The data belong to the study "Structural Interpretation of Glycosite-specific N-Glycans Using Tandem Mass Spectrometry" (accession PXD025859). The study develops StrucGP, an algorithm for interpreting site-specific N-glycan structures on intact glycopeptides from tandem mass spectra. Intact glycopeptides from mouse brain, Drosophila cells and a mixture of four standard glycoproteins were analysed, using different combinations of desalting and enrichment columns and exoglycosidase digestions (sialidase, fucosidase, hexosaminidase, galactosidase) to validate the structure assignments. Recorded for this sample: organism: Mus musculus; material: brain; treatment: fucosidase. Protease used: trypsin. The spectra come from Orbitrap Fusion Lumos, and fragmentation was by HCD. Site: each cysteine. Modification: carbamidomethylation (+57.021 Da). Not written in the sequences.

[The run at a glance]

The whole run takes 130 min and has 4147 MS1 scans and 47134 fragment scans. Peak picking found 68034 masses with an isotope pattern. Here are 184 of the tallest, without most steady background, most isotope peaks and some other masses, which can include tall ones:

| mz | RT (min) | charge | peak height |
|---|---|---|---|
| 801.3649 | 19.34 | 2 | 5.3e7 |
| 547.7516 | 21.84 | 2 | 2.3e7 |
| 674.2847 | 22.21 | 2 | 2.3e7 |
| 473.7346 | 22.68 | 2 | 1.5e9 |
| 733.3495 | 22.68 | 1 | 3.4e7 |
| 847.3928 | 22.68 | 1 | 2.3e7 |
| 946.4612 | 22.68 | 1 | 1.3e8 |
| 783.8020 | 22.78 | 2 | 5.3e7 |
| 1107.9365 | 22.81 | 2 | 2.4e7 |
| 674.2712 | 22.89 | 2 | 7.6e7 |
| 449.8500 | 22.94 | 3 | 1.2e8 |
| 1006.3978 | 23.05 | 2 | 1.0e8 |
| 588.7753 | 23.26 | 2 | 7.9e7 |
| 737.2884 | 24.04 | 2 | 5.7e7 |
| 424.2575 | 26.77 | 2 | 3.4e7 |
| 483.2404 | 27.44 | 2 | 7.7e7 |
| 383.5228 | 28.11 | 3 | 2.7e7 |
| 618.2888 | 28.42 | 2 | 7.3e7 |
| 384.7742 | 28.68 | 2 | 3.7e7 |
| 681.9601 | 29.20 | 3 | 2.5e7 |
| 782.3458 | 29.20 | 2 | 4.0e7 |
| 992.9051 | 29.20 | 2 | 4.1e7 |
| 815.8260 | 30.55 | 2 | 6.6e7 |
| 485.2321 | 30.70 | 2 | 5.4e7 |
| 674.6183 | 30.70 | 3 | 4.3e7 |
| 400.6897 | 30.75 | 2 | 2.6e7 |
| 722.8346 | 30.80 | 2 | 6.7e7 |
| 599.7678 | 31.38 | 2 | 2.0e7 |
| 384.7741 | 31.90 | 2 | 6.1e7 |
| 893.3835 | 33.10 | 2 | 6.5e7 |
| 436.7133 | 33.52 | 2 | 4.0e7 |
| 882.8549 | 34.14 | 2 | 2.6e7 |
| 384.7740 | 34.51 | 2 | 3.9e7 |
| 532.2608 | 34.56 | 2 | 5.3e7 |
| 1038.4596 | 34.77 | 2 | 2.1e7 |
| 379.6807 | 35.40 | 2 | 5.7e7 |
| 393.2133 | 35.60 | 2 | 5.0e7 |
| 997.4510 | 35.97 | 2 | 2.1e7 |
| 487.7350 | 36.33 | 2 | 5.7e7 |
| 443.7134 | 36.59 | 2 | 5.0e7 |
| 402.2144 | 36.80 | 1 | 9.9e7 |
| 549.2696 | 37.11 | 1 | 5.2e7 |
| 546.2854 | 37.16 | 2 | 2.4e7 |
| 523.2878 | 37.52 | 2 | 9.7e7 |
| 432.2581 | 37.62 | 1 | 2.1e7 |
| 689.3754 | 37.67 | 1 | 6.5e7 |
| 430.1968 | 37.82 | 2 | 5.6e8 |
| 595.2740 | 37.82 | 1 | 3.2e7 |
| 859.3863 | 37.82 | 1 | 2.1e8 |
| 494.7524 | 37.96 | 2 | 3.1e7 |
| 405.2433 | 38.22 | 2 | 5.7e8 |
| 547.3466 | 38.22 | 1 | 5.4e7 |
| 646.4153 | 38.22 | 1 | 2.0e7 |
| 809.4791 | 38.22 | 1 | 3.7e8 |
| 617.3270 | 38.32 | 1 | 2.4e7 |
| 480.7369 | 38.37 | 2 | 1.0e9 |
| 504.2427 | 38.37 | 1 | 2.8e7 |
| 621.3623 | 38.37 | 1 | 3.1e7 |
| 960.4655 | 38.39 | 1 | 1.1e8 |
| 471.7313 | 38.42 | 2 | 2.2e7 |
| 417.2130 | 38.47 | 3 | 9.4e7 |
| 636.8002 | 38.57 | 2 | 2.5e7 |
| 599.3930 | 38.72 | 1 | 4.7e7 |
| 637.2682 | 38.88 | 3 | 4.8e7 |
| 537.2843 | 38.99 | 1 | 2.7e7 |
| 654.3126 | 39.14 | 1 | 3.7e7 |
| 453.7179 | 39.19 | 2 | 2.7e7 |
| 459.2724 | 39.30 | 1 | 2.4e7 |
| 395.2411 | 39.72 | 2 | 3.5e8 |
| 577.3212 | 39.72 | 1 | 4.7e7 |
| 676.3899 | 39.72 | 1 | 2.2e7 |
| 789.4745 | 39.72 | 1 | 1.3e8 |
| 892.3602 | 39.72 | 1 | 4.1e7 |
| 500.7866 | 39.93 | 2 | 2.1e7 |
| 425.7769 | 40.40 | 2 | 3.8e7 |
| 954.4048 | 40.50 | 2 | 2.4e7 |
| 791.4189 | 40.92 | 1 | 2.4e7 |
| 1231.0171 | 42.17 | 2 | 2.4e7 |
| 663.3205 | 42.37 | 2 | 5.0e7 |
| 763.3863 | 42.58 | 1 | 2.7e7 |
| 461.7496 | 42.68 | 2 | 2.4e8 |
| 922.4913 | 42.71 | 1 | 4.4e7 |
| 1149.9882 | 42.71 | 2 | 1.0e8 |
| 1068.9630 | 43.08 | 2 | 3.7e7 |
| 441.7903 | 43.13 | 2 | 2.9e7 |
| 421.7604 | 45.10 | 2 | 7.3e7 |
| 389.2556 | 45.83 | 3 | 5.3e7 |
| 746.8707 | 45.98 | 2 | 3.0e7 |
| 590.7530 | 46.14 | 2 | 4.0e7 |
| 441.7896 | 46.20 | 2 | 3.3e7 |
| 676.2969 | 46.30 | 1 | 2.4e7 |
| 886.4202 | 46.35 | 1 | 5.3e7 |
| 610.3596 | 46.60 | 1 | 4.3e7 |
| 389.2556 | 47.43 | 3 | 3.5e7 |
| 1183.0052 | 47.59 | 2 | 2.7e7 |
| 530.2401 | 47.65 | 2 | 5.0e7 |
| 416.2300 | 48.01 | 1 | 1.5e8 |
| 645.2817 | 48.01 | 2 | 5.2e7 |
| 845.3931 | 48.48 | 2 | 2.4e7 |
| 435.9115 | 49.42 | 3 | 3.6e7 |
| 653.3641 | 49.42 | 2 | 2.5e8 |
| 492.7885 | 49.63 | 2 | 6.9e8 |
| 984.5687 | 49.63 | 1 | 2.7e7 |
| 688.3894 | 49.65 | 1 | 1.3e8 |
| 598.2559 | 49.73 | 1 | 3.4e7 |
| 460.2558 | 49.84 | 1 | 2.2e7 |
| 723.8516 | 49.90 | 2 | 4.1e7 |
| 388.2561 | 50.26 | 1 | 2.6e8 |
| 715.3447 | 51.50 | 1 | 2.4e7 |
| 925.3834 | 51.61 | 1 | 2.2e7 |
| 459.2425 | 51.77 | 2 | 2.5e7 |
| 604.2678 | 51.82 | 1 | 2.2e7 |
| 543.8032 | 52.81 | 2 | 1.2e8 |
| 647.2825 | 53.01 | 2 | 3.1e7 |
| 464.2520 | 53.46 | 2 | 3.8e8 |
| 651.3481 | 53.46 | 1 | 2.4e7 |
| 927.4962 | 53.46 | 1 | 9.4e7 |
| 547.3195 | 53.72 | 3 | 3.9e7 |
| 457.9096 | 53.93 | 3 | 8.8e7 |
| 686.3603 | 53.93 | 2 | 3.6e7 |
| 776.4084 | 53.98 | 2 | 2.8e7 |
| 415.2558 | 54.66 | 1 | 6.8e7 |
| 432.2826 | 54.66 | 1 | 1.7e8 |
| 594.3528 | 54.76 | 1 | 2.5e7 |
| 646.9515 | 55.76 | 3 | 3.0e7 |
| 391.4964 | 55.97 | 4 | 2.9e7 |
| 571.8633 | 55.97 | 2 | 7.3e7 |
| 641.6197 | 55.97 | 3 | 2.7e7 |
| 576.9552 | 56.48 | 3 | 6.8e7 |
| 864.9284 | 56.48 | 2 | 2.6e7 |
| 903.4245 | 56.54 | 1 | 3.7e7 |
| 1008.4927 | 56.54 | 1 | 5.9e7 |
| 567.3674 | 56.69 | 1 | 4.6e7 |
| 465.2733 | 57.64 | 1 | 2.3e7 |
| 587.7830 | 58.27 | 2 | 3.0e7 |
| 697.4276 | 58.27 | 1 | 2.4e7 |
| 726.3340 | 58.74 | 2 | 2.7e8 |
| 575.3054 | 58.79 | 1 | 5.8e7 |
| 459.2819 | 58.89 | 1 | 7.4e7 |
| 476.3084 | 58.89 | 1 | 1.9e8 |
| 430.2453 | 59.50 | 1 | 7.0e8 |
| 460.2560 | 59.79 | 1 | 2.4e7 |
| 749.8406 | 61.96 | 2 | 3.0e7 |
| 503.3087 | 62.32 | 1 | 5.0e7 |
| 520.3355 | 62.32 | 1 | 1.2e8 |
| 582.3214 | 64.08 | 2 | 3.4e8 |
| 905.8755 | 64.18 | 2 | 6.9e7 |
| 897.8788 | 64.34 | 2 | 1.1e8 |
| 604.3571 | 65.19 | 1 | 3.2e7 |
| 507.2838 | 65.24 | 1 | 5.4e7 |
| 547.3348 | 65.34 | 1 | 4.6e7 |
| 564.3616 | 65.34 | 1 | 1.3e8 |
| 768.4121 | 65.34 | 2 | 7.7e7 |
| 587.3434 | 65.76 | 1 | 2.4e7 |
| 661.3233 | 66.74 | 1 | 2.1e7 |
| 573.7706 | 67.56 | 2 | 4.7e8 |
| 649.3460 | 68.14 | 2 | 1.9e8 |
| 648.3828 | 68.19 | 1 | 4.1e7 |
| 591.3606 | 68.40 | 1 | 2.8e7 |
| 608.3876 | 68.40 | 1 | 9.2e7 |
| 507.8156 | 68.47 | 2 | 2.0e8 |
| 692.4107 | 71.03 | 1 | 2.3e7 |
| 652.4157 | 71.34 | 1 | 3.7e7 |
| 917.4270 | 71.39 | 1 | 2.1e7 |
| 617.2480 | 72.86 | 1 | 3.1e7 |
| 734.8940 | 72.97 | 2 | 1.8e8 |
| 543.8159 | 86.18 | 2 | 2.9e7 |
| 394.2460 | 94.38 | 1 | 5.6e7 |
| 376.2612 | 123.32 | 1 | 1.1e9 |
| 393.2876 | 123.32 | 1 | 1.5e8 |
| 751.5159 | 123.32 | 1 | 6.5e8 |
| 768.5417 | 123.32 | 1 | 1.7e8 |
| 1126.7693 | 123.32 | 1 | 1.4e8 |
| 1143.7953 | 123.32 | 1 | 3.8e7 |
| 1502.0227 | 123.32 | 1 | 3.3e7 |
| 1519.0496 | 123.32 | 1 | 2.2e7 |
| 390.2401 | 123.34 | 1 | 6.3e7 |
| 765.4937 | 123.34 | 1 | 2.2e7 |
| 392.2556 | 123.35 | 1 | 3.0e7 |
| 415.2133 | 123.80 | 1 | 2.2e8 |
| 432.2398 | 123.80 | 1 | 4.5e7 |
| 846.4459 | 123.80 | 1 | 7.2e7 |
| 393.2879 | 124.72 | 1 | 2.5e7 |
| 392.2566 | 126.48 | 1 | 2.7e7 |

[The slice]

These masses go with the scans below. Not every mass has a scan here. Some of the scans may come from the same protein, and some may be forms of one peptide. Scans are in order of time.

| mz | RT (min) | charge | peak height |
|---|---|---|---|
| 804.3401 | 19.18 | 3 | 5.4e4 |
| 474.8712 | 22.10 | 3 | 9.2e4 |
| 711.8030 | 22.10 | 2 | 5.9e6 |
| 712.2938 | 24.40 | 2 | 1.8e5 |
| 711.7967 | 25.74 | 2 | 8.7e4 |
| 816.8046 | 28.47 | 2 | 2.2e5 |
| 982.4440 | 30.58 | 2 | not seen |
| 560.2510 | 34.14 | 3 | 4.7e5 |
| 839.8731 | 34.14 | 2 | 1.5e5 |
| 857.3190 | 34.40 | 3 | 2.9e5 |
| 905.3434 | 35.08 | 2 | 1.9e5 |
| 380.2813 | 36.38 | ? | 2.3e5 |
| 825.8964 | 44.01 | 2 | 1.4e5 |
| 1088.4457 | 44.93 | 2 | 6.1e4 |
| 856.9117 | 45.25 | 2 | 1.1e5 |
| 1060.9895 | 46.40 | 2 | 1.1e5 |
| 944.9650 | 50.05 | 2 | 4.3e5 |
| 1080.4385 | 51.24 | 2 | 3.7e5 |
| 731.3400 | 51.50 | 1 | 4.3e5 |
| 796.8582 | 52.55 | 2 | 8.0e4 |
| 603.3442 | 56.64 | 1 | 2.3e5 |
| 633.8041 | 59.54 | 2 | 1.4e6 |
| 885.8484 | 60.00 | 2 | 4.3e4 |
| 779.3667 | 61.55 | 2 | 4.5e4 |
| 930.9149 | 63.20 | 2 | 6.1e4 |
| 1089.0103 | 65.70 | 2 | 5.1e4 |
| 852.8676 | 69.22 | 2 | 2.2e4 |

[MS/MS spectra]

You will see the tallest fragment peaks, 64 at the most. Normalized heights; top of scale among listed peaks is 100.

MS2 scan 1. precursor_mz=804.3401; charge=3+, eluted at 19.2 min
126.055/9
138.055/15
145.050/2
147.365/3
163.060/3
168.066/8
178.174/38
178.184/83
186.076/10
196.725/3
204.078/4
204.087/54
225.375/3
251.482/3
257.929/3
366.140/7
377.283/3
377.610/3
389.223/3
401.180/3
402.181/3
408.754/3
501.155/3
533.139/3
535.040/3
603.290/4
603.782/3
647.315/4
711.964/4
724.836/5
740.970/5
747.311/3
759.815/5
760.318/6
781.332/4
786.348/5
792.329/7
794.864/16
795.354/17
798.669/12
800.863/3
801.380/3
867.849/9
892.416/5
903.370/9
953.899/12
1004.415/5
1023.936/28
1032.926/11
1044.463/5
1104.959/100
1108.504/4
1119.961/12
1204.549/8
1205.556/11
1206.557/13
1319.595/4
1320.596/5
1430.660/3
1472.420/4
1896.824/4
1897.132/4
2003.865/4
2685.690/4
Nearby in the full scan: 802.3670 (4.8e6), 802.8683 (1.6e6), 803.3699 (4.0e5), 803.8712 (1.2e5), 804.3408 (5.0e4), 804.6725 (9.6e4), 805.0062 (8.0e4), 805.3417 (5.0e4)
What each peak is: 1023.936 [y22-H2O²⁺], 798.669 [parent-NH3³⁺], 1119.961 [y24²⁺], 953.899 [y20²⁺], 1032.926 [y22²⁺], 867.849 [y18²⁺], 903.370 [b20²⁺], 760.318 [y16²⁺ isotope], 759.815 [y16²⁺], 1004.415 [y21²⁺]
Suggested sequence: ATSSGTTASEGSSDGSGNHNEGSTGR (90%)
Source protein: Trinucleotide repeat-containing gene 6C protein (Tnrc6c, Q3UHC0)

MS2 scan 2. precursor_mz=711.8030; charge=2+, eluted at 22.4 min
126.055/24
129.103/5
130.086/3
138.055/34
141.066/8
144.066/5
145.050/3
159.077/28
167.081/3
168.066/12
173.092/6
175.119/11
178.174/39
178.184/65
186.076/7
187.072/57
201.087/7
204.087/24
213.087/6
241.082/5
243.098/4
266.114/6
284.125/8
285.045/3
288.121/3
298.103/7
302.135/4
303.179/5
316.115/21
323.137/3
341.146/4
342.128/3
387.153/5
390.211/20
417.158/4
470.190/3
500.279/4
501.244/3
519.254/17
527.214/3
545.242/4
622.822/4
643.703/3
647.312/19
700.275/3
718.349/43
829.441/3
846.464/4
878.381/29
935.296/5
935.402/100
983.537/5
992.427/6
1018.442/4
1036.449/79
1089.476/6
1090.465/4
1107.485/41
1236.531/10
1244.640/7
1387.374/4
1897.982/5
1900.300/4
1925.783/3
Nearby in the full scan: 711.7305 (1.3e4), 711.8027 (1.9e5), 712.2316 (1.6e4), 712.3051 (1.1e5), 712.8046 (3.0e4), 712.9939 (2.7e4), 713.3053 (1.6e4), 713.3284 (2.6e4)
What each peak is: 935.402 [y8], 1036.449 [y9], 187.072 [b2], 718.349 [y6], 1107.485 [y10], 878.381 [y7], 159.077 [a2], 316.115 [b3], 390.211 [y3], 647.312 [y5], 519.254 [y4], 175.119 [y1], 1236.531 [y11], 284.125 [internal EAT-H2O], 201.087 [internal EA], 298.103 [b3-H2O], 1089.476 [y10-H2O], 173.092 [internal AT], 303.179 [y2], 387.153 [b4], 417.158 [internal GCAQ], 545.242 [y10-H2O²⁺], 1018.442 [y9-H2O], 302.135 [internal EAT], 1090.465 [y10-NH3], 288.121 [a3], 501.244 [y4-H2O], 470.190 [b5-H2O], 527.214 [b6-H2O]
Suggested sequence: GEEATGCAQESQR (99%)
Source protein: CaM kinase-like vesicle-associated protein (Camkv, Q3UHL1)

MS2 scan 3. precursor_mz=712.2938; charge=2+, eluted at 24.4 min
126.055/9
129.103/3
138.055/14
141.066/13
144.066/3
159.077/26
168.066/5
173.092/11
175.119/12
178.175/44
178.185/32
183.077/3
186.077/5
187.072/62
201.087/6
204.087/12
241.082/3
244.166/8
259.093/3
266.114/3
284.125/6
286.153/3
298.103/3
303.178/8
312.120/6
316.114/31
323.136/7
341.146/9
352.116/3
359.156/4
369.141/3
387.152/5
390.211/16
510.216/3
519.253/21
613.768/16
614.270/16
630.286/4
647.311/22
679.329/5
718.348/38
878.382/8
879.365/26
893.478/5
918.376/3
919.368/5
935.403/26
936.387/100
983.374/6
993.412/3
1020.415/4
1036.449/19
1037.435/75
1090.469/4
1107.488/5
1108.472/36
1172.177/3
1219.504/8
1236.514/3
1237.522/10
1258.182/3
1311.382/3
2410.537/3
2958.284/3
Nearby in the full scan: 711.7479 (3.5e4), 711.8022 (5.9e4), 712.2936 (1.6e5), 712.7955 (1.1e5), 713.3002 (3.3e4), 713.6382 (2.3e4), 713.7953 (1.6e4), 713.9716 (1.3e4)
What each peak is: nothing assigned
Suggested sequence: unidentified

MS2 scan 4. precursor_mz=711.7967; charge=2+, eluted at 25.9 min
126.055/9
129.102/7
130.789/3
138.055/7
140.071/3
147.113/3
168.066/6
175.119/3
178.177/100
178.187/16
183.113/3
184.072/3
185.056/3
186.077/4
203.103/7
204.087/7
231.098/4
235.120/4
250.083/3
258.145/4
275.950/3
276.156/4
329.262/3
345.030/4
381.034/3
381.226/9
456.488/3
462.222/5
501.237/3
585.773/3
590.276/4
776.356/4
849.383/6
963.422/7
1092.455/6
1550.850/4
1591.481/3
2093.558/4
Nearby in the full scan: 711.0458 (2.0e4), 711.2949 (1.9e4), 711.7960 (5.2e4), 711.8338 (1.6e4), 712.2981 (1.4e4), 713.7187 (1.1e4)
What each peak is: 129.102 [y1-H2O], 963.422 [y8], 849.383 [y7], 1092.455 [y9], 462.222 [y4], 258.145 [y2-H2O], 590.276 [y5], 276.156 [y2], 147.113 [y1]
Suggested sequence: DGGTENCVQGEEK (90%)
Source protein: Muscarinic acetylcholine receptor M2 (Chrm2, Q9ERZ4)

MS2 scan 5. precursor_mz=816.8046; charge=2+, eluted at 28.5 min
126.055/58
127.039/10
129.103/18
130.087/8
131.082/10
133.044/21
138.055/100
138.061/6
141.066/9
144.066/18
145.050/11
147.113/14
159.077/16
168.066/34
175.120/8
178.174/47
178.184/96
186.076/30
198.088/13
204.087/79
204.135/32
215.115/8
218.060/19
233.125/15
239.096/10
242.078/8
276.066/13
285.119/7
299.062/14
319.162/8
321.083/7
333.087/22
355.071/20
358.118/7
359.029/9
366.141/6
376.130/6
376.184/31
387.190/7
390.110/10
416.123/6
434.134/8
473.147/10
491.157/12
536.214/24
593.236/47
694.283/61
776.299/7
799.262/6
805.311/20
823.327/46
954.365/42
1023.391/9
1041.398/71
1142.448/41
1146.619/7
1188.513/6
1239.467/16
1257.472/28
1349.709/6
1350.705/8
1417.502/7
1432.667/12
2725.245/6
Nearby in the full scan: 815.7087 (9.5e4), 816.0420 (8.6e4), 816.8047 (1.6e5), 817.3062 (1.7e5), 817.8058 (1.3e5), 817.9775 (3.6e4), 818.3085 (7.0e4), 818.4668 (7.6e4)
What each peak is: 1041.398 [y10], 694.283 [y7], 593.236 [y6], 823.327 [y8], 954.365 [y9], 1142.448 [y11], 204.135 [y2], 376.184 [y4], 1257.472 [y12], 536.214 [y5], 333.087 [internal GCD], 133.044 [C(cam) immonium], 805.311 [y8-H2O], 218.060 [internal GC], 129.103 [y1-H2O], 159.077 [b2], 1239.467 [y12-H2O], 147.113 [y1], 198.088 [b3-H2O], 276.066 [internal CD], 491.157 [b5], 131.082 [a2], 473.147 [b5-H2O], 390.110 [internal GCGD], 1023.391 [y10-H2O], 141.066 [b2-H2O], 434.134 [internal TGCD], 319.162 [y3], 130.087 [y1-NH3], 358.118 [b4-H2O], 1417.502 [y13], 376.130 [b4]
Suggested sequence: GTGCDTSMETGCGDGK (99%)
Source protein: Teneurin-4 (Tenm4, Q3UHK6)

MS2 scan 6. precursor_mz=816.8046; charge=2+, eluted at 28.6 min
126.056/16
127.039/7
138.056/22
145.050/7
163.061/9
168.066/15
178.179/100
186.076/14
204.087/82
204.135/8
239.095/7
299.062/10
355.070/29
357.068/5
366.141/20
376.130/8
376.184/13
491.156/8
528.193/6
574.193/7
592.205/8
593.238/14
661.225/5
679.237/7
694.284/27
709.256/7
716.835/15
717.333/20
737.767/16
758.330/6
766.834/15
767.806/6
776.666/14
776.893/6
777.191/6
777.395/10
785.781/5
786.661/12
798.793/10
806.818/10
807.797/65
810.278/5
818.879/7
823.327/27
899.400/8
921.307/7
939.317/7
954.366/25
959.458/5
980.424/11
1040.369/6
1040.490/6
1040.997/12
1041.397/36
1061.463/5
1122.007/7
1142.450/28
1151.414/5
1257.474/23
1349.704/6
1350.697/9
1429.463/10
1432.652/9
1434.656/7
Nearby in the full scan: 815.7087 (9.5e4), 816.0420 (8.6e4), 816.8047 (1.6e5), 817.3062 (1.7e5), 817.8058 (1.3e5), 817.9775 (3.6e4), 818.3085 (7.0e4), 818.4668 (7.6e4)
The same precursor as scan 5 and at about the same time. The peaks in common include scan 5's y4, y6, y7, y8, y9, y10, y11 and y12.
What each peak is: 807.797 [parent-H2O²⁺], 1041.397 [y10], 1142.450 [y11], 694.284 [y7], 823.327 [y8], 954.366 [y9], 1257.474 [y12], 737.767 [y14²⁺], 593.238 [y6], 376.184 [y4], 1429.463 [b14], 204.135 [y2], 491.156 [b5], 376.130 [b4], 592.205 [b6], 709.256 [y13²⁺], 921.307 [b9-H2O], 679.237 [b7], 939.317 [b9], 574.193 [b6-H2O], 1040.369 [b10], 661.225 [b7-H2O], 810.278 [b8]
Suggested sequence: GTGCDTSMETGCGDGK (99%)
Source protein: Teneurin-4 (Tenm4, Q3UHK6)

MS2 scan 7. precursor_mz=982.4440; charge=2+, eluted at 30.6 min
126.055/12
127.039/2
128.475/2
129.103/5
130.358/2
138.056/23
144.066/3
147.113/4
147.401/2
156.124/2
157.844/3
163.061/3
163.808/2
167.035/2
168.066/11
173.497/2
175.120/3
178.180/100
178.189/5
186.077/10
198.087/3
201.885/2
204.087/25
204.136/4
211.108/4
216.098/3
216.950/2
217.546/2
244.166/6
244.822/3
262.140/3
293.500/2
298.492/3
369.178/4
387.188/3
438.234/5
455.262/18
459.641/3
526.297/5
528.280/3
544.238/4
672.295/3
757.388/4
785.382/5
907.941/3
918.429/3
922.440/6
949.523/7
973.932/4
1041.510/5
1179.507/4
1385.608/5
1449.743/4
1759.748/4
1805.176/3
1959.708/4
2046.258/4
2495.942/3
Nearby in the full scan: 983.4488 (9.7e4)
What each peak is: 922.440 [b7], 129.103 [y1-H2O], 1385.608 [b11], 785.382 [b6], 147.113 [y1], 757.388 [a6], 204.136 [y2], 1179.507 [y11], 544.238 [b4], 973.932 [parent-NH3²⁺], 672.295 [b5]
Suggested sequence: EREEQIHFSNDSNSSGK (90%)
Source protein: Isoform 4 of Microtubule-associated protein 4 (Map4, P27546-4) (or a close relative)

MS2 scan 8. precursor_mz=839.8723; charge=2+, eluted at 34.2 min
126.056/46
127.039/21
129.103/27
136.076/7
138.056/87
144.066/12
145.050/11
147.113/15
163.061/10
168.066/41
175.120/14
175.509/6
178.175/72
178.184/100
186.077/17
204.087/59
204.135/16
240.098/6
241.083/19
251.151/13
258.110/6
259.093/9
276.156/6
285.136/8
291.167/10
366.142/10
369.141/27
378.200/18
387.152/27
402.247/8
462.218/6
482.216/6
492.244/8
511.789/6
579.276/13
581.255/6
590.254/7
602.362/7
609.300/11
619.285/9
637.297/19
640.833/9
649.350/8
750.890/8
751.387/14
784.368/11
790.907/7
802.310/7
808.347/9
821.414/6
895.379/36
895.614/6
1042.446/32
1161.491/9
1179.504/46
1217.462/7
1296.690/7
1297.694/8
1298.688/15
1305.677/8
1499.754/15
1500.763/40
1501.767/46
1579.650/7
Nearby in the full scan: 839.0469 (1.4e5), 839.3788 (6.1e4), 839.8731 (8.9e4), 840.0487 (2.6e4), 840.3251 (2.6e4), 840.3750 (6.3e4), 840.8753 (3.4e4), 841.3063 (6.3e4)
Against scan 7, the neutral mass is about 285.14 Da lighter. Shared peaks include scan 7's y1, y2 and y11. Shifted by that mass: scan 7's b4 to 259.093 (b2 here), b5 to 387.152 (b3 here), b7 to 637.297 (b5 here).
What each peak is: 1179.504 [y11], 895.379 [y9], 1042.446 [y10], 129.103 [y1-H2O], 387.152 [b3], 369.141 [b3-H2O], 241.083 [b2-H2O], 637.297 [b5], 378.200 [y4], 204.135 [y2], 147.113 [y1], 579.276 [y6], 609.300 [a5], 784.368 [b6], 291.167 [y3], 619.285 [b5-H2O], 1161.491 [y11-H2O], 808.347 [y8], 259.093 [b2], 492.244 [y5], 590.254 [y11²⁺], 581.255 [y11-H2O²⁺]
Suggested sequence: EEQIHFSNDSNSSGK (99%)
Source protein: Isoform 4 of Microtubule-associated protein 4 (Map4, P27546-4) (or a close relative)

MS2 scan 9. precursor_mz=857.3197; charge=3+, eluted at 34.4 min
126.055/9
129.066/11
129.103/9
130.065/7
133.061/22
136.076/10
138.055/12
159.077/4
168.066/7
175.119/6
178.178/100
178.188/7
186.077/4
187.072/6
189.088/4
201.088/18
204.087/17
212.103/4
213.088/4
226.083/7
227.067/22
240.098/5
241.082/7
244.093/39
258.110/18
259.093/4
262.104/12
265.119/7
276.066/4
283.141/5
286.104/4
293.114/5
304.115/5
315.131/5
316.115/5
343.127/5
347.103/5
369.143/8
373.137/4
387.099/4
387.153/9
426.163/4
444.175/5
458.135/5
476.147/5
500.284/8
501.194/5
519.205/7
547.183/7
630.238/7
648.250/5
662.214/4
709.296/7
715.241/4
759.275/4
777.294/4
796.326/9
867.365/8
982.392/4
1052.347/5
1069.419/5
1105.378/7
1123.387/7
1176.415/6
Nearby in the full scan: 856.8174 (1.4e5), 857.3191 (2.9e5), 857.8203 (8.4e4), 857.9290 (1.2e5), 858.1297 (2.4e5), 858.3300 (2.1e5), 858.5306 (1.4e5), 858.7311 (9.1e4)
What each peak is: 136.076 [Y immonium], 796.326 [y7], 867.365 [y8], 265.119 [a2], 709.296 [y6], 175.119 [y1], 1069.419 [y10], 293.114 [b2], 982.392 [y9]
Suggested sequence: YESYGM[Oxidation]HSDDDANSDASSACSER (90%)
Source protein: CLIP-associating protein 2 (Clasp2, Q8BRT1)

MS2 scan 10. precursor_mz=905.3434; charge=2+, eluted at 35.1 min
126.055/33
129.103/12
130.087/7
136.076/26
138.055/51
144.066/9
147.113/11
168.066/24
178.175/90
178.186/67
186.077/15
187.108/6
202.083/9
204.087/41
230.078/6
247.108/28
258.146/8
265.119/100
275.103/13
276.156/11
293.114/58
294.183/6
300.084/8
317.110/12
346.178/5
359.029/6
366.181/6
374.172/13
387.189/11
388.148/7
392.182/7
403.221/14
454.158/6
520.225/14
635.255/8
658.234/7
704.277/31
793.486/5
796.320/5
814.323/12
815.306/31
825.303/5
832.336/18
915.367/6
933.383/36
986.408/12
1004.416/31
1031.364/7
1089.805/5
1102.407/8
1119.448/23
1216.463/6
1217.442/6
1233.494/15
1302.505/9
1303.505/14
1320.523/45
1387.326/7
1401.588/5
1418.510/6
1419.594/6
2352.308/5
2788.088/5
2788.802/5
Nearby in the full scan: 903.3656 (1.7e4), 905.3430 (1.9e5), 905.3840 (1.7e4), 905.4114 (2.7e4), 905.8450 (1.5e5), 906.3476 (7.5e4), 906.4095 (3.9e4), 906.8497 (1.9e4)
What each peak is: 265.119 [a2], 293.114 [b2], 1320.523 [y12-H3PO4], 933.383 [y8-H3PO4], 704.277 [y6-H3PO4], 1004.416 [y9-H3PO4], 136.076 [Y immonium], 1119.448 [y10-H3PO4], 832.336 [y7-H3PO4], 1233.494 [y11-H3PO4], 520.225 [y4], 275.103 [b2-H2O], 374.172 [b3-H2O], 129.103 [y1-H2O], 317.110 [internal SND], 387.189 [y3-H2O], 276.156 [y2], 147.113 [y1], 202.083 [internal SN], 635.255 [y5], 1102.407 [y9], 258.146 [y2-H2O], 130.087 [y1-NH3], 392.182 [b3], 388.148 [internal SNDA], 1031.364 [y8], 230.078 [internal ND], 1419.594 [y13-H3PO4], 187.108 [internal VS], 1418.510 [y12], 1217.442 [y10]
Suggested sequence: EYVSNDATQS[Phospho]DDEEK (98%)
Source protein: WD repeat-containing protein 44 (Wdr44, Q6NVE8)

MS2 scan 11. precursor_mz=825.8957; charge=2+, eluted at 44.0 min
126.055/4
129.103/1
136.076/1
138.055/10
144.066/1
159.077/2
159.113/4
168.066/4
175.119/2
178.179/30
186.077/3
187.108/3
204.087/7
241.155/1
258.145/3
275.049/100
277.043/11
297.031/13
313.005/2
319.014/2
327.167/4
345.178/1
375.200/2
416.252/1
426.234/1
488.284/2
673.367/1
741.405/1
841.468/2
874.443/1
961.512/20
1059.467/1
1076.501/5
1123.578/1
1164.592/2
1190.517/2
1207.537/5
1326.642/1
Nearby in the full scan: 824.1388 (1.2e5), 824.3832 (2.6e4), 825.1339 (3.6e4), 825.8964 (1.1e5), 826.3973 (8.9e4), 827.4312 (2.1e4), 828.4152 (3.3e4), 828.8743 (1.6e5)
What each peak is: 1207.537 [y11], 1076.501 [y10], 327.167 [b4-H2O], 159.113 [a2], 187.108 [b2], 488.284 [y4], 375.200 [y3], 1190.517 [y11-NH3], 345.178 [b4], 874.443 [y8], 426.234 [b5-H2O], 129.103 [y1-H2O], 673.367 [y6], 1059.467 [y10-NH3]
Suggested sequence: SVTGVMSDNSGQLNNK (90%)
Source protein: Isoform 4 of Microtubule-associated protein 4 (Map4, P27546-4) (or a close relative)

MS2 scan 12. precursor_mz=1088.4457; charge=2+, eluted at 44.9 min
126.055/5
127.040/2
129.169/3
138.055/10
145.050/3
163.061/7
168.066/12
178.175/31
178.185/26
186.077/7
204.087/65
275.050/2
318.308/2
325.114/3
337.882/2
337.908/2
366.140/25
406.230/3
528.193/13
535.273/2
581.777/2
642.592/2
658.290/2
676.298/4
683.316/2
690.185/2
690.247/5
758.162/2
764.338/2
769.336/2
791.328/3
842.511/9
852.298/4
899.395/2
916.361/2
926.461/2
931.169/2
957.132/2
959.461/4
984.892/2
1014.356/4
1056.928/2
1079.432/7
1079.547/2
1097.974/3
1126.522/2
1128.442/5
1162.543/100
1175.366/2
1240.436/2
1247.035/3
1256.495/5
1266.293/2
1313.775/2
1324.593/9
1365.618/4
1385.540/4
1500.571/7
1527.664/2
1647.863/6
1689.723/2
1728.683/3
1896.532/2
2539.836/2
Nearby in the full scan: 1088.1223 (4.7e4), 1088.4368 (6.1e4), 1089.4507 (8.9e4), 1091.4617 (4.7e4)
What each peak is: 1500.571 [y13], 1079.432 [parent-H2O²⁺], 1256.495 [y11], 1128.442 [y10], 1385.540 [y12], 676.298 [b7], 1728.683 [y15], 791.328 [b8], 406.230 [y4], 658.290 [b7-H2O], 535.273 [y5], 769.336 [y7]
Suggested sequence: GGTMTDLDEQDDESM[Oxidation]ETTGK (90%)
Source protein: SWI/SNF complex subunit SMARCC2 (Smarcc2, Q6PDG5)

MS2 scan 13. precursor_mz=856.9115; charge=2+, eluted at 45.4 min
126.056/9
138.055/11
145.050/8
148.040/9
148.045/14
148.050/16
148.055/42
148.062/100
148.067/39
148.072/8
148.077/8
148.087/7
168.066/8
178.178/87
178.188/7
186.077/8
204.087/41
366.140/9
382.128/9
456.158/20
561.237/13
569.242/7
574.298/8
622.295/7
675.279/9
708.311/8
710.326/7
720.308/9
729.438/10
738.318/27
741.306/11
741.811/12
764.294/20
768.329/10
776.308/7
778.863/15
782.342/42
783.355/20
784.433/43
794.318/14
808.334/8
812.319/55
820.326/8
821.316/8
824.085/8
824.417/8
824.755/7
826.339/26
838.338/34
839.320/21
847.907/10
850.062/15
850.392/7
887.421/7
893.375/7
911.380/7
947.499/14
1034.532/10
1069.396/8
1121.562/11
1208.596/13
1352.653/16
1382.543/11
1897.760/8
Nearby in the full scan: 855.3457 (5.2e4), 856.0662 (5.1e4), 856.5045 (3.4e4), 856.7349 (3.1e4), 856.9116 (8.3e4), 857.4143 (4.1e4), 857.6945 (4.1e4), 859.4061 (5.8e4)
What each peak is: 784.433 [y8], 1352.653 [y14], 947.499 [y9], 1208.596 [y12], 1121.562 [y11], 1034.532 [y10], 847.907 [parent-H2O²⁺], 574.298 [y6], 911.380 [b10-H2O]
Suggested sequence: SSSVGSSSSYPISSAGPR (90%)
Source protein: Plectin (Plec, Q9QXS1)

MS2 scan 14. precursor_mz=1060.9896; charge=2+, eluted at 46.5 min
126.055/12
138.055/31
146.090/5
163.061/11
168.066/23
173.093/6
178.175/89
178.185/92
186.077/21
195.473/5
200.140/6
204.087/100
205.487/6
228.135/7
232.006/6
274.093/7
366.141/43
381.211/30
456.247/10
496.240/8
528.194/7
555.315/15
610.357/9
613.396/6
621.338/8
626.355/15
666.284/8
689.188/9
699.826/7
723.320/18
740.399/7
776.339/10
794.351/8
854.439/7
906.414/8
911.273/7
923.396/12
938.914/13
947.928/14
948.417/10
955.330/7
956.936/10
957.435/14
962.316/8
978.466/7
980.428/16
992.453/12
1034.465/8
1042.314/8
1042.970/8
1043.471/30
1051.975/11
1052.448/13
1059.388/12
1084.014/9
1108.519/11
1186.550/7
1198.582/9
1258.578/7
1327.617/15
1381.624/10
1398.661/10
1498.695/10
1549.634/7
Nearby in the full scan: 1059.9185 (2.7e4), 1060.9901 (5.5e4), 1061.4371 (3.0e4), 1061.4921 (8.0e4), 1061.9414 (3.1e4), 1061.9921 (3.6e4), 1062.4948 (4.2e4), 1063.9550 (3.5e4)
What each peak is: 723.320 [y8], 1327.617 [b12], 626.355 [b6], 555.315 [b5], 1052.448 [y11], 923.396 [y10], 1051.975 [parent-H2O²⁺], 1398.661 [b13], 1381.624 [b13-NH3], 456.247 [b4], 776.339 [y9-H2O], 1198.582 [b11], 794.351 [y9], 740.399 [b7], 854.439 [b8], 1549.634 [y16-NH3], 173.093 [y2-H2O]
Suggested sequence: LVQDVANNTNEEAGDGTTTAT (99%)
Source protein: 60 kDa heat shock protein, mitochondrial (Hspd1, P63038)

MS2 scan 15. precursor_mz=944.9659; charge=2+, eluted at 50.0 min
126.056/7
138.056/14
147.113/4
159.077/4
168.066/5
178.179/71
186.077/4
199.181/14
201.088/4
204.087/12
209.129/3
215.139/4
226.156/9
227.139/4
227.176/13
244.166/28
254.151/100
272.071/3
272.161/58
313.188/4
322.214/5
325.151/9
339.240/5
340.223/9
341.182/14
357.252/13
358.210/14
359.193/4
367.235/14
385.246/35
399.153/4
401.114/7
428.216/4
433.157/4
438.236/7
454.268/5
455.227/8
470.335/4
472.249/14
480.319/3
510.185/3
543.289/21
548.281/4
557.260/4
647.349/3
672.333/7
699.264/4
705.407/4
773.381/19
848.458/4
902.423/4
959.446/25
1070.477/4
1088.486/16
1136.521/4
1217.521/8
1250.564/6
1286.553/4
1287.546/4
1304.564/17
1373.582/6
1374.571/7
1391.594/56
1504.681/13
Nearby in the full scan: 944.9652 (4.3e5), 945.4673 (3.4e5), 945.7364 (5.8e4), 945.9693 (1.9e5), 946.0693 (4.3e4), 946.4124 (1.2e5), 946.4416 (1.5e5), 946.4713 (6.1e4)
What each peak is: 254.151 [b3-H2O], 272.161 [b3], 1391.594 [y13], 385.246 [b4], 244.166 [y2], 959.446 [y9], 543.289 [y5], 773.381 [y7], 1304.564 [y12], 1088.486 [y10], 367.235 [b4-H2O], 358.210 [y3], 472.249 [y4], 199.181 [internal IL-CO], 341.182 [y3-NH3], 357.252 [a4], 227.176 [internal IL], 1504.681 [y14], 226.156 [y2-H2O], 1217.521 [y11], 455.227 [y4-NH3], 672.333 [y6], 1374.571 [y13-NH3], 1373.582 [y13-H2O], 147.113 [y1], 159.077 [b2], 902.423 [y8], 215.139 [internal TI], 433.157 [internal SSEE], 201.088 [internal EA], 227.139 [y2-NH3], 1070.477 [y10-H2O], 1287.546 [y12-NH3], 1286.553 [y12-H2O], 480.319 [b5-H2O]
Suggested sequence: GTILISSEEGETEANNPK (99%)
Source protein: SUMO-activating enzyme subunit 2 (Uba2, Q9Z1F9)

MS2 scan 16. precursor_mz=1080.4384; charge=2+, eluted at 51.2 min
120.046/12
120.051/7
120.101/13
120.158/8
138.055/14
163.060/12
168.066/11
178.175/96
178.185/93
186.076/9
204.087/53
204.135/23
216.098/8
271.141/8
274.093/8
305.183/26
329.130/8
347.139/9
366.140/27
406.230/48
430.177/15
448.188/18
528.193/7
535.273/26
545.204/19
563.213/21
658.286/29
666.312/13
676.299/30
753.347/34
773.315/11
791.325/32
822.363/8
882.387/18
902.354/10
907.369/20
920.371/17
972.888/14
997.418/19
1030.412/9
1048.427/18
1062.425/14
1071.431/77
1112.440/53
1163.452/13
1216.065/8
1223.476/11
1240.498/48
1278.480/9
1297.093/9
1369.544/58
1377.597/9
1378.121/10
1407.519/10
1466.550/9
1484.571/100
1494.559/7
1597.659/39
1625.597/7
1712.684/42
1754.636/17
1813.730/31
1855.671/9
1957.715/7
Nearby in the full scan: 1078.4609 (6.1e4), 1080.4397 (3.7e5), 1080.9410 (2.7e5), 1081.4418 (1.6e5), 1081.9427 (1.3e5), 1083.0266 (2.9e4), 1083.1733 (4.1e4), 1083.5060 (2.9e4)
Relative to scan 12, this peptide measures about 16.01 Da lighter. Shared peaks include scan 12's b7, b8, y4 and y5. Moved by the same mass: that scan's y10 to 1112.440, y11 to 1240.498, y12 to 1369.544, y13 to 1484.571, y15 to 1712.684.
What each peak is: 1484.571 [y13], 1071.431 [parent-H2O²⁺], 1369.544 [y12], 1112.440 [y10], 406.230 [y4], 1240.498 [y11], 1712.684 [y15], 1597.659 [y14], 753.347 [y7], 791.325 [b8], 1813.730 [y16], 676.299 [b7], 658.286 [b7-H2O], 535.273 [y5], 305.183 [y3], 204.135 [y2], 563.213 [b6], 907.369 [y16²⁺], 545.204 [b6-H2O], 997.418 [y9], 882.387 [y8], 1048.427 [b10], 448.188 [b5], 920.371 [b9], 1754.636 [b16], 430.177 [b5-H2O], 972.888 [y17²⁺], 666.312 [y6], 1163.452 [b11], 773.315 [b8-H2O], 1223.476 [y11-NH3], 1407.519 [b13], 902.354 [b9-H2O], 1855.671 [b17], 1030.412 [b10-H2O], 1278.480 [b12], 347.139 [b4], 1466.550 [y13-H2O], 216.098 [b3], 329.130 [b4-H2O], 1625.597 [b15], 1494.559 [b14]
Suggested sequence: GGTMTDLDEQDDESMETTGK (99%)
Source protein: SWI/SNF complex subunit SMARCC2 (Smarcc2, Q6PDG5)

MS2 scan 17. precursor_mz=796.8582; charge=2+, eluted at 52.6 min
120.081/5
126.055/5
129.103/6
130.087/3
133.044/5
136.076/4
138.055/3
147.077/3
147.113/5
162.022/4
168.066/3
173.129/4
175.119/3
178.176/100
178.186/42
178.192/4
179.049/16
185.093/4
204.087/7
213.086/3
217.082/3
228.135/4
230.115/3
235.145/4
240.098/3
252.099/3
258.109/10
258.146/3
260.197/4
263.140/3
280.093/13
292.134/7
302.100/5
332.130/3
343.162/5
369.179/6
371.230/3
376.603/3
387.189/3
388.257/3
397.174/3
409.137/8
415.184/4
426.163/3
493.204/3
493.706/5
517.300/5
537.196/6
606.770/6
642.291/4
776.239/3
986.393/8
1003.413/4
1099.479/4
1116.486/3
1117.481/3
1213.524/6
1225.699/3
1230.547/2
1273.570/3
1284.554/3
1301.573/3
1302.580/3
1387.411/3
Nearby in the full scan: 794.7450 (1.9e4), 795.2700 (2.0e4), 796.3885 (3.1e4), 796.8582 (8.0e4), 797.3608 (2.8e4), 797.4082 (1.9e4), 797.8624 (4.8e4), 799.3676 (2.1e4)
What each peak is: 179.049 [y1], 986.393 [b9-NH3], 292.134 [y2], 1213.524 [b11-NH3], 606.770 [b11-H2O²⁺], 133.044 [C(cam) immonium], 120.081 [F immonium], 1003.413 [b9], 1099.479 [b10-NH3], 642.291 [b12-H2O²⁺], 1284.554 [b12-NH3], 1302.580 [b12 isotope], 1301.573 [b12], 213.086 [b2-NH3], 493.204 [b9-H2O²⁺], 1117.481 [b10 isotope], 1116.486 [b10], 230.115 [b2], 1230.547 [b11]
Suggested sequence: QTFTGHESDINAIC (85%) or another sequence or form (15%)
Source protein: Guanine nucleotide-binding protein G(I)/G(S)/G(T) subunit beta-1 (Gnb1, P62874) (or a close relative)

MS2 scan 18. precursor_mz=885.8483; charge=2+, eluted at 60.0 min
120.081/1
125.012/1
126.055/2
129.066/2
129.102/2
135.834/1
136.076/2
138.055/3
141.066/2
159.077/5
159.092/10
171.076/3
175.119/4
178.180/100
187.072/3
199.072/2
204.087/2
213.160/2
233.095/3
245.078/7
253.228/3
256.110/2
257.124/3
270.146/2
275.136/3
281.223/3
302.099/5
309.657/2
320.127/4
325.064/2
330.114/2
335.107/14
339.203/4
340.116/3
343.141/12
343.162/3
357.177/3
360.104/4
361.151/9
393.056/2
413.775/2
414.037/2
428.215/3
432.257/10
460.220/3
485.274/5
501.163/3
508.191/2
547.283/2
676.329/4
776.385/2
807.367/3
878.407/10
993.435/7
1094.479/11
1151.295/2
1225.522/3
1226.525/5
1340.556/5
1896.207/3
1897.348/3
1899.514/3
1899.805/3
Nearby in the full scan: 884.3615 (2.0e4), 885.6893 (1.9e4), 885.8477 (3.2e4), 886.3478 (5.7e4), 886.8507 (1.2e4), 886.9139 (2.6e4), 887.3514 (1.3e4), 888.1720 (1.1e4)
What each peak is: 1094.479 [y10], 878.407 [y8], 432.257 [y4], 993.435 [y9], 302.099 [b3], 1340.556 [y12], 1226.525 [y11 isotope], 159.077 [a2], 175.119 [y1], 676.329 [y6], 360.104 [internal DED], 1225.522 [y11], 187.072 [b2], 807.367 [y7], 547.283 [y5]
Suggested sequence: GEDEDMTDAMEDASVR (99%)
Source protein: RRP12-like protein (Rrp12, Q6P5B0)

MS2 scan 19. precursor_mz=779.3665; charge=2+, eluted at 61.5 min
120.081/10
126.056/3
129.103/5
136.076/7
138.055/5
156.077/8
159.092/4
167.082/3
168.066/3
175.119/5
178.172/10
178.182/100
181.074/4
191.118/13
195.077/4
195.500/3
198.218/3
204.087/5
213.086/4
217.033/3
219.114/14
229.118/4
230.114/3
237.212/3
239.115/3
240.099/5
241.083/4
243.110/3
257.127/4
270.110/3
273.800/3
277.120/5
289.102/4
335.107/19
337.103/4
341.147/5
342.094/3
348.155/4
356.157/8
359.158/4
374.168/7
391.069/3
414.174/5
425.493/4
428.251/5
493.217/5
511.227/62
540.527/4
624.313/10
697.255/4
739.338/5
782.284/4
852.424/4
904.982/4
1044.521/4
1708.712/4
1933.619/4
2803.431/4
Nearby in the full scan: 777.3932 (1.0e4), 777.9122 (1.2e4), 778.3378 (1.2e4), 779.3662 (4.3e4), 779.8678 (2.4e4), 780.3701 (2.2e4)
What each peak is: 511.227 [y6], 219.114 [b2], 191.118 [a2], 120.081 [F immonium], 624.313 [y7], 356.157 [internal PGGGS], 156.077 [y1], 341.147 [internal ETQ-H2O], 414.174 [y5], 493.217 [y6-H2O], 739.338 [y8], 852.424 [y9], 359.158 [internal ETQ], 348.155 [b3], 243.110 [y2]
Suggested sequence: AFEETQIDIPGGGSH (99%)
Source protein: Plectin (Plec, Q9QXS1)

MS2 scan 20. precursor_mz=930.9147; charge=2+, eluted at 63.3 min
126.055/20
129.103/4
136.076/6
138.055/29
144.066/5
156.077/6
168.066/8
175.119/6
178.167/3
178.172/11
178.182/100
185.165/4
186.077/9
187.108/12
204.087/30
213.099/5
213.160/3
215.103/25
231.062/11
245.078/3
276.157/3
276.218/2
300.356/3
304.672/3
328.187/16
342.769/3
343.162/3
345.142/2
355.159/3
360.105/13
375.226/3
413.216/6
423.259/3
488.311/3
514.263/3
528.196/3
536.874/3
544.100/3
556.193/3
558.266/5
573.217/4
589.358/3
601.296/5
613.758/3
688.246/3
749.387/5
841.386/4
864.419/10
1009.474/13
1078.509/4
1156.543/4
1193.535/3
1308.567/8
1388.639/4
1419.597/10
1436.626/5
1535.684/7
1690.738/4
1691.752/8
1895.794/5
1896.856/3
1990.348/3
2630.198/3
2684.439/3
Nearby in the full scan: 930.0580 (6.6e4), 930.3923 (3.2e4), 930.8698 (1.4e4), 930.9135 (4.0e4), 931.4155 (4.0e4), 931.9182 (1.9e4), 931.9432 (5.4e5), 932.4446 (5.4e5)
What each peak is: 360.105 [b3], 231.062 [b2], 413.216 [y4], 156.077 [y1], 213.099 [y2], 601.296 [y6], 1388.639 [y13], 514.263 [y5]
Suggested sequence: DDEITQDENTVSTSLGH (90%)
Source protein: Muscarinic acetylcholine receptor M2 (Chrm2, Q9ERZ4)

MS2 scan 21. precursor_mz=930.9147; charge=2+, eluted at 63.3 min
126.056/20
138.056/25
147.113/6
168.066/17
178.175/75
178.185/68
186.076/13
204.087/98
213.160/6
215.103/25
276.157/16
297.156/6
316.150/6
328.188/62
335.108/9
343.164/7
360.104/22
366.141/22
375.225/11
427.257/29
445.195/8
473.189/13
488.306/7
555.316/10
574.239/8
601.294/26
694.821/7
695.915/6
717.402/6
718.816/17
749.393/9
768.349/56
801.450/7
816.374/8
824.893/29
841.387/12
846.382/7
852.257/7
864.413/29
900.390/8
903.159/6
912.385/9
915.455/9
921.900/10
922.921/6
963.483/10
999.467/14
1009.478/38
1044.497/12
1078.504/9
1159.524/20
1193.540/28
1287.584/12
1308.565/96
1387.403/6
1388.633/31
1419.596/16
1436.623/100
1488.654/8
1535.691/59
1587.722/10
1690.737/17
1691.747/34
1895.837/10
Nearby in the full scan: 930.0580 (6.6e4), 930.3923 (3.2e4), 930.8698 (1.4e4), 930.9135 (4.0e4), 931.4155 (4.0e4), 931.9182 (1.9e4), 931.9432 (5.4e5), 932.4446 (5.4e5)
Same precursor as scan 20 and at about the same time. Shared peaks include that scan's b3, y6 and y13.
What each peak is: 1388.633 [y13], 601.294 [y6], 360.104 [b3], 1159.524 [y11], 473.189 [b4], 1044.497 [y10], 1287.584 [y12], 921.900 [parent-H2O²⁺], 915.455 [y9], 574.239 [b5], 445.195 [a4], 694.821 [y13²⁺]
Suggested sequence: DDEITQDENTVSTSLGH (90%)
Source protein: Muscarinic acetylcholine receptor M2 (Chrm2, Q9ERZ4)

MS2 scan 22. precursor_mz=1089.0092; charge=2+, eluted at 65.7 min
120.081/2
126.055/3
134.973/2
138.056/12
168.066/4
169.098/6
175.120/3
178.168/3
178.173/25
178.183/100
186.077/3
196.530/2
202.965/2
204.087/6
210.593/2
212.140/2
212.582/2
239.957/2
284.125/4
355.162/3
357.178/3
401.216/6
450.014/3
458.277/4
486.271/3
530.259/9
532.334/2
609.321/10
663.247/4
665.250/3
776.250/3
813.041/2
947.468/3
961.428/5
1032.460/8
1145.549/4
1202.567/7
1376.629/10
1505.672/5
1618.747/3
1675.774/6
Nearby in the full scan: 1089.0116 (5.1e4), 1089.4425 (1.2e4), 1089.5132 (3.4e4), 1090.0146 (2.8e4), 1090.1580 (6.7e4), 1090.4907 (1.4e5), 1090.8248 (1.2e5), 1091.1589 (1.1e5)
What each peak is: 1376.629 [y14], 530.259 [y4], 1032.460 [b11], 1202.567 [y12], 401.216 [y3], 1675.774 [y17], 1505.672 [y15], 961.428 [y9], 1145.549 [b12], 284.125 [b3], 175.120 [y1], 355.162 [b4], 486.271 [internal PAFGL], 1618.747 [y16], 120.081 [F immonium]
Suggested sequence: ADPAFGLESSGIAGTASDEPER (99%)
Source protein: SWI/SNF complex subunit SMARCC2 (Smarcc2, Q6PDG5)

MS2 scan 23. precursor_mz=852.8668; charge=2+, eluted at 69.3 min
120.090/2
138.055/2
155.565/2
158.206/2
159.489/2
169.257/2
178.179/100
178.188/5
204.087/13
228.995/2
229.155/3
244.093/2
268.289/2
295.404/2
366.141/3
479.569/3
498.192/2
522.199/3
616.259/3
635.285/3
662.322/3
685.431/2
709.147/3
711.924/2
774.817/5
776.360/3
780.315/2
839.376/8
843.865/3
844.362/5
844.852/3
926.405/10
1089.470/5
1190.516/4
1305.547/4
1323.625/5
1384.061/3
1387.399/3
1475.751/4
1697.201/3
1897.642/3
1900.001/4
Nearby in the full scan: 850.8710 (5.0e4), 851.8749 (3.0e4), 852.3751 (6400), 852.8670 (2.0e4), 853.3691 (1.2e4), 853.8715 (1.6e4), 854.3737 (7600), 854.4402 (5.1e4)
What each peak is: nothing assigned
Suggested sequence: none found

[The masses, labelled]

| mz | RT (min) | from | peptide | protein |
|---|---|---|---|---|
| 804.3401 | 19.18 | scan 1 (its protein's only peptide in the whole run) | ATSSGTTASEGSSDGSGNHNEGSTGR | Tnrc6c (rests on one peptide) |
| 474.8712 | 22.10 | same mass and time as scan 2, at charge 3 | GEEATGCAQESQR | Camkv |
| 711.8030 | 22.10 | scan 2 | GEEATGCAQESQR | Camkv |
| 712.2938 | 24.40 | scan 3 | unknown | - |
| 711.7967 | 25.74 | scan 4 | DGGTENCVQGEEK | Chrm2 |
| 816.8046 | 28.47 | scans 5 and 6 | GTGCDTSMETGCGDGK | Tenm4 |
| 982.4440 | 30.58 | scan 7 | EREEQIHFSNDSNSSGK | Map4 (or a close relative) |
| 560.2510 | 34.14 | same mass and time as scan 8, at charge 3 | EEQIHFSNDSNSSGK | Map4 (or a close relative) |
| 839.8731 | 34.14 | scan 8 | EEQIHFSNDSNSSGK | Map4 (or a close relative) |
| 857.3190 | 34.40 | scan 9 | YESYGM[Oxidation]HSDDDANSDASSACSER | Clasp2 |
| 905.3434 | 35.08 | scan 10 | EYVSNDATQS[Phospho]DDEEK | Wdr44 |
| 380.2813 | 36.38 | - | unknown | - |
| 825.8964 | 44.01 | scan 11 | SVTGVMSDNSGQLNNK | Map4 (or a close relative) |
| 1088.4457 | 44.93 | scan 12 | GGTMTDLDEQDDESM[Oxidation]ETTGK | Smarcc2 |
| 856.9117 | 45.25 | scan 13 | SSSVGSSSSYPISSAGPR | Plec |
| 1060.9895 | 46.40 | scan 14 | LVQDVANNTNEEAGDGTTTAT | Hspd1 |
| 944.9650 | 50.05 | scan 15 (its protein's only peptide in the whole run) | GTILISSEEGETEANNPK | Uba2 (rests on one peptide) |
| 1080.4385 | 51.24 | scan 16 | GGTMTDLDEQDDESMETTGK | Smarcc2 |
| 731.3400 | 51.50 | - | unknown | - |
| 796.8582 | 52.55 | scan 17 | QTFTGHESDINAIC | Gnb1 (or a close relative) |
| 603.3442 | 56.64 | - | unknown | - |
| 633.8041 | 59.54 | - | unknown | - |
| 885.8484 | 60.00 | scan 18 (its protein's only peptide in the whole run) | GEDEDMTDAMEDASVR | Rrp12 (rests on one peptide) |
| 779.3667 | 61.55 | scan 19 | AFEETQIDIPGGGSH | Plec |
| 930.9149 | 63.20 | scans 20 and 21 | DDEITQDENTVSTSLGH | Chrm2 |
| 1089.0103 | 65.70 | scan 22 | ADPAFGLESSGIAGTASDEPER | Smarcc2 |
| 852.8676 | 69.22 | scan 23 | unknown | - |

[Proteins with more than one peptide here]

- Scans 4, 20 and 21: 2 peptides of Muscarinic acetylcholine receptor M2 (Chrm2, Q9ERZ4). These scans cover residues 268-280 and 298-314 of its 466 residues.
- Scans 7, 8 and 11: 3 peptides of Isoform 4 of Microtubule-associated protein 4 (Map4, P27546-4). These scans cover residues 214-229 and 391-407 of its 902 residues. Each could also come from a close relative.
- Scans 12, 16 and 22: 2 peptides of SWI/SNF complex subunit SMARCC2 (Smarcc2, Q6PDG5). These scans cover residues 374-393 and 729-750 of its 1213 residues.
- Scans 13 and 19: 2 peptides of Plectin (Plec, Q9QXS1). These scans cover residues 3710-3724 and 4391-4408 of its 4691 residues.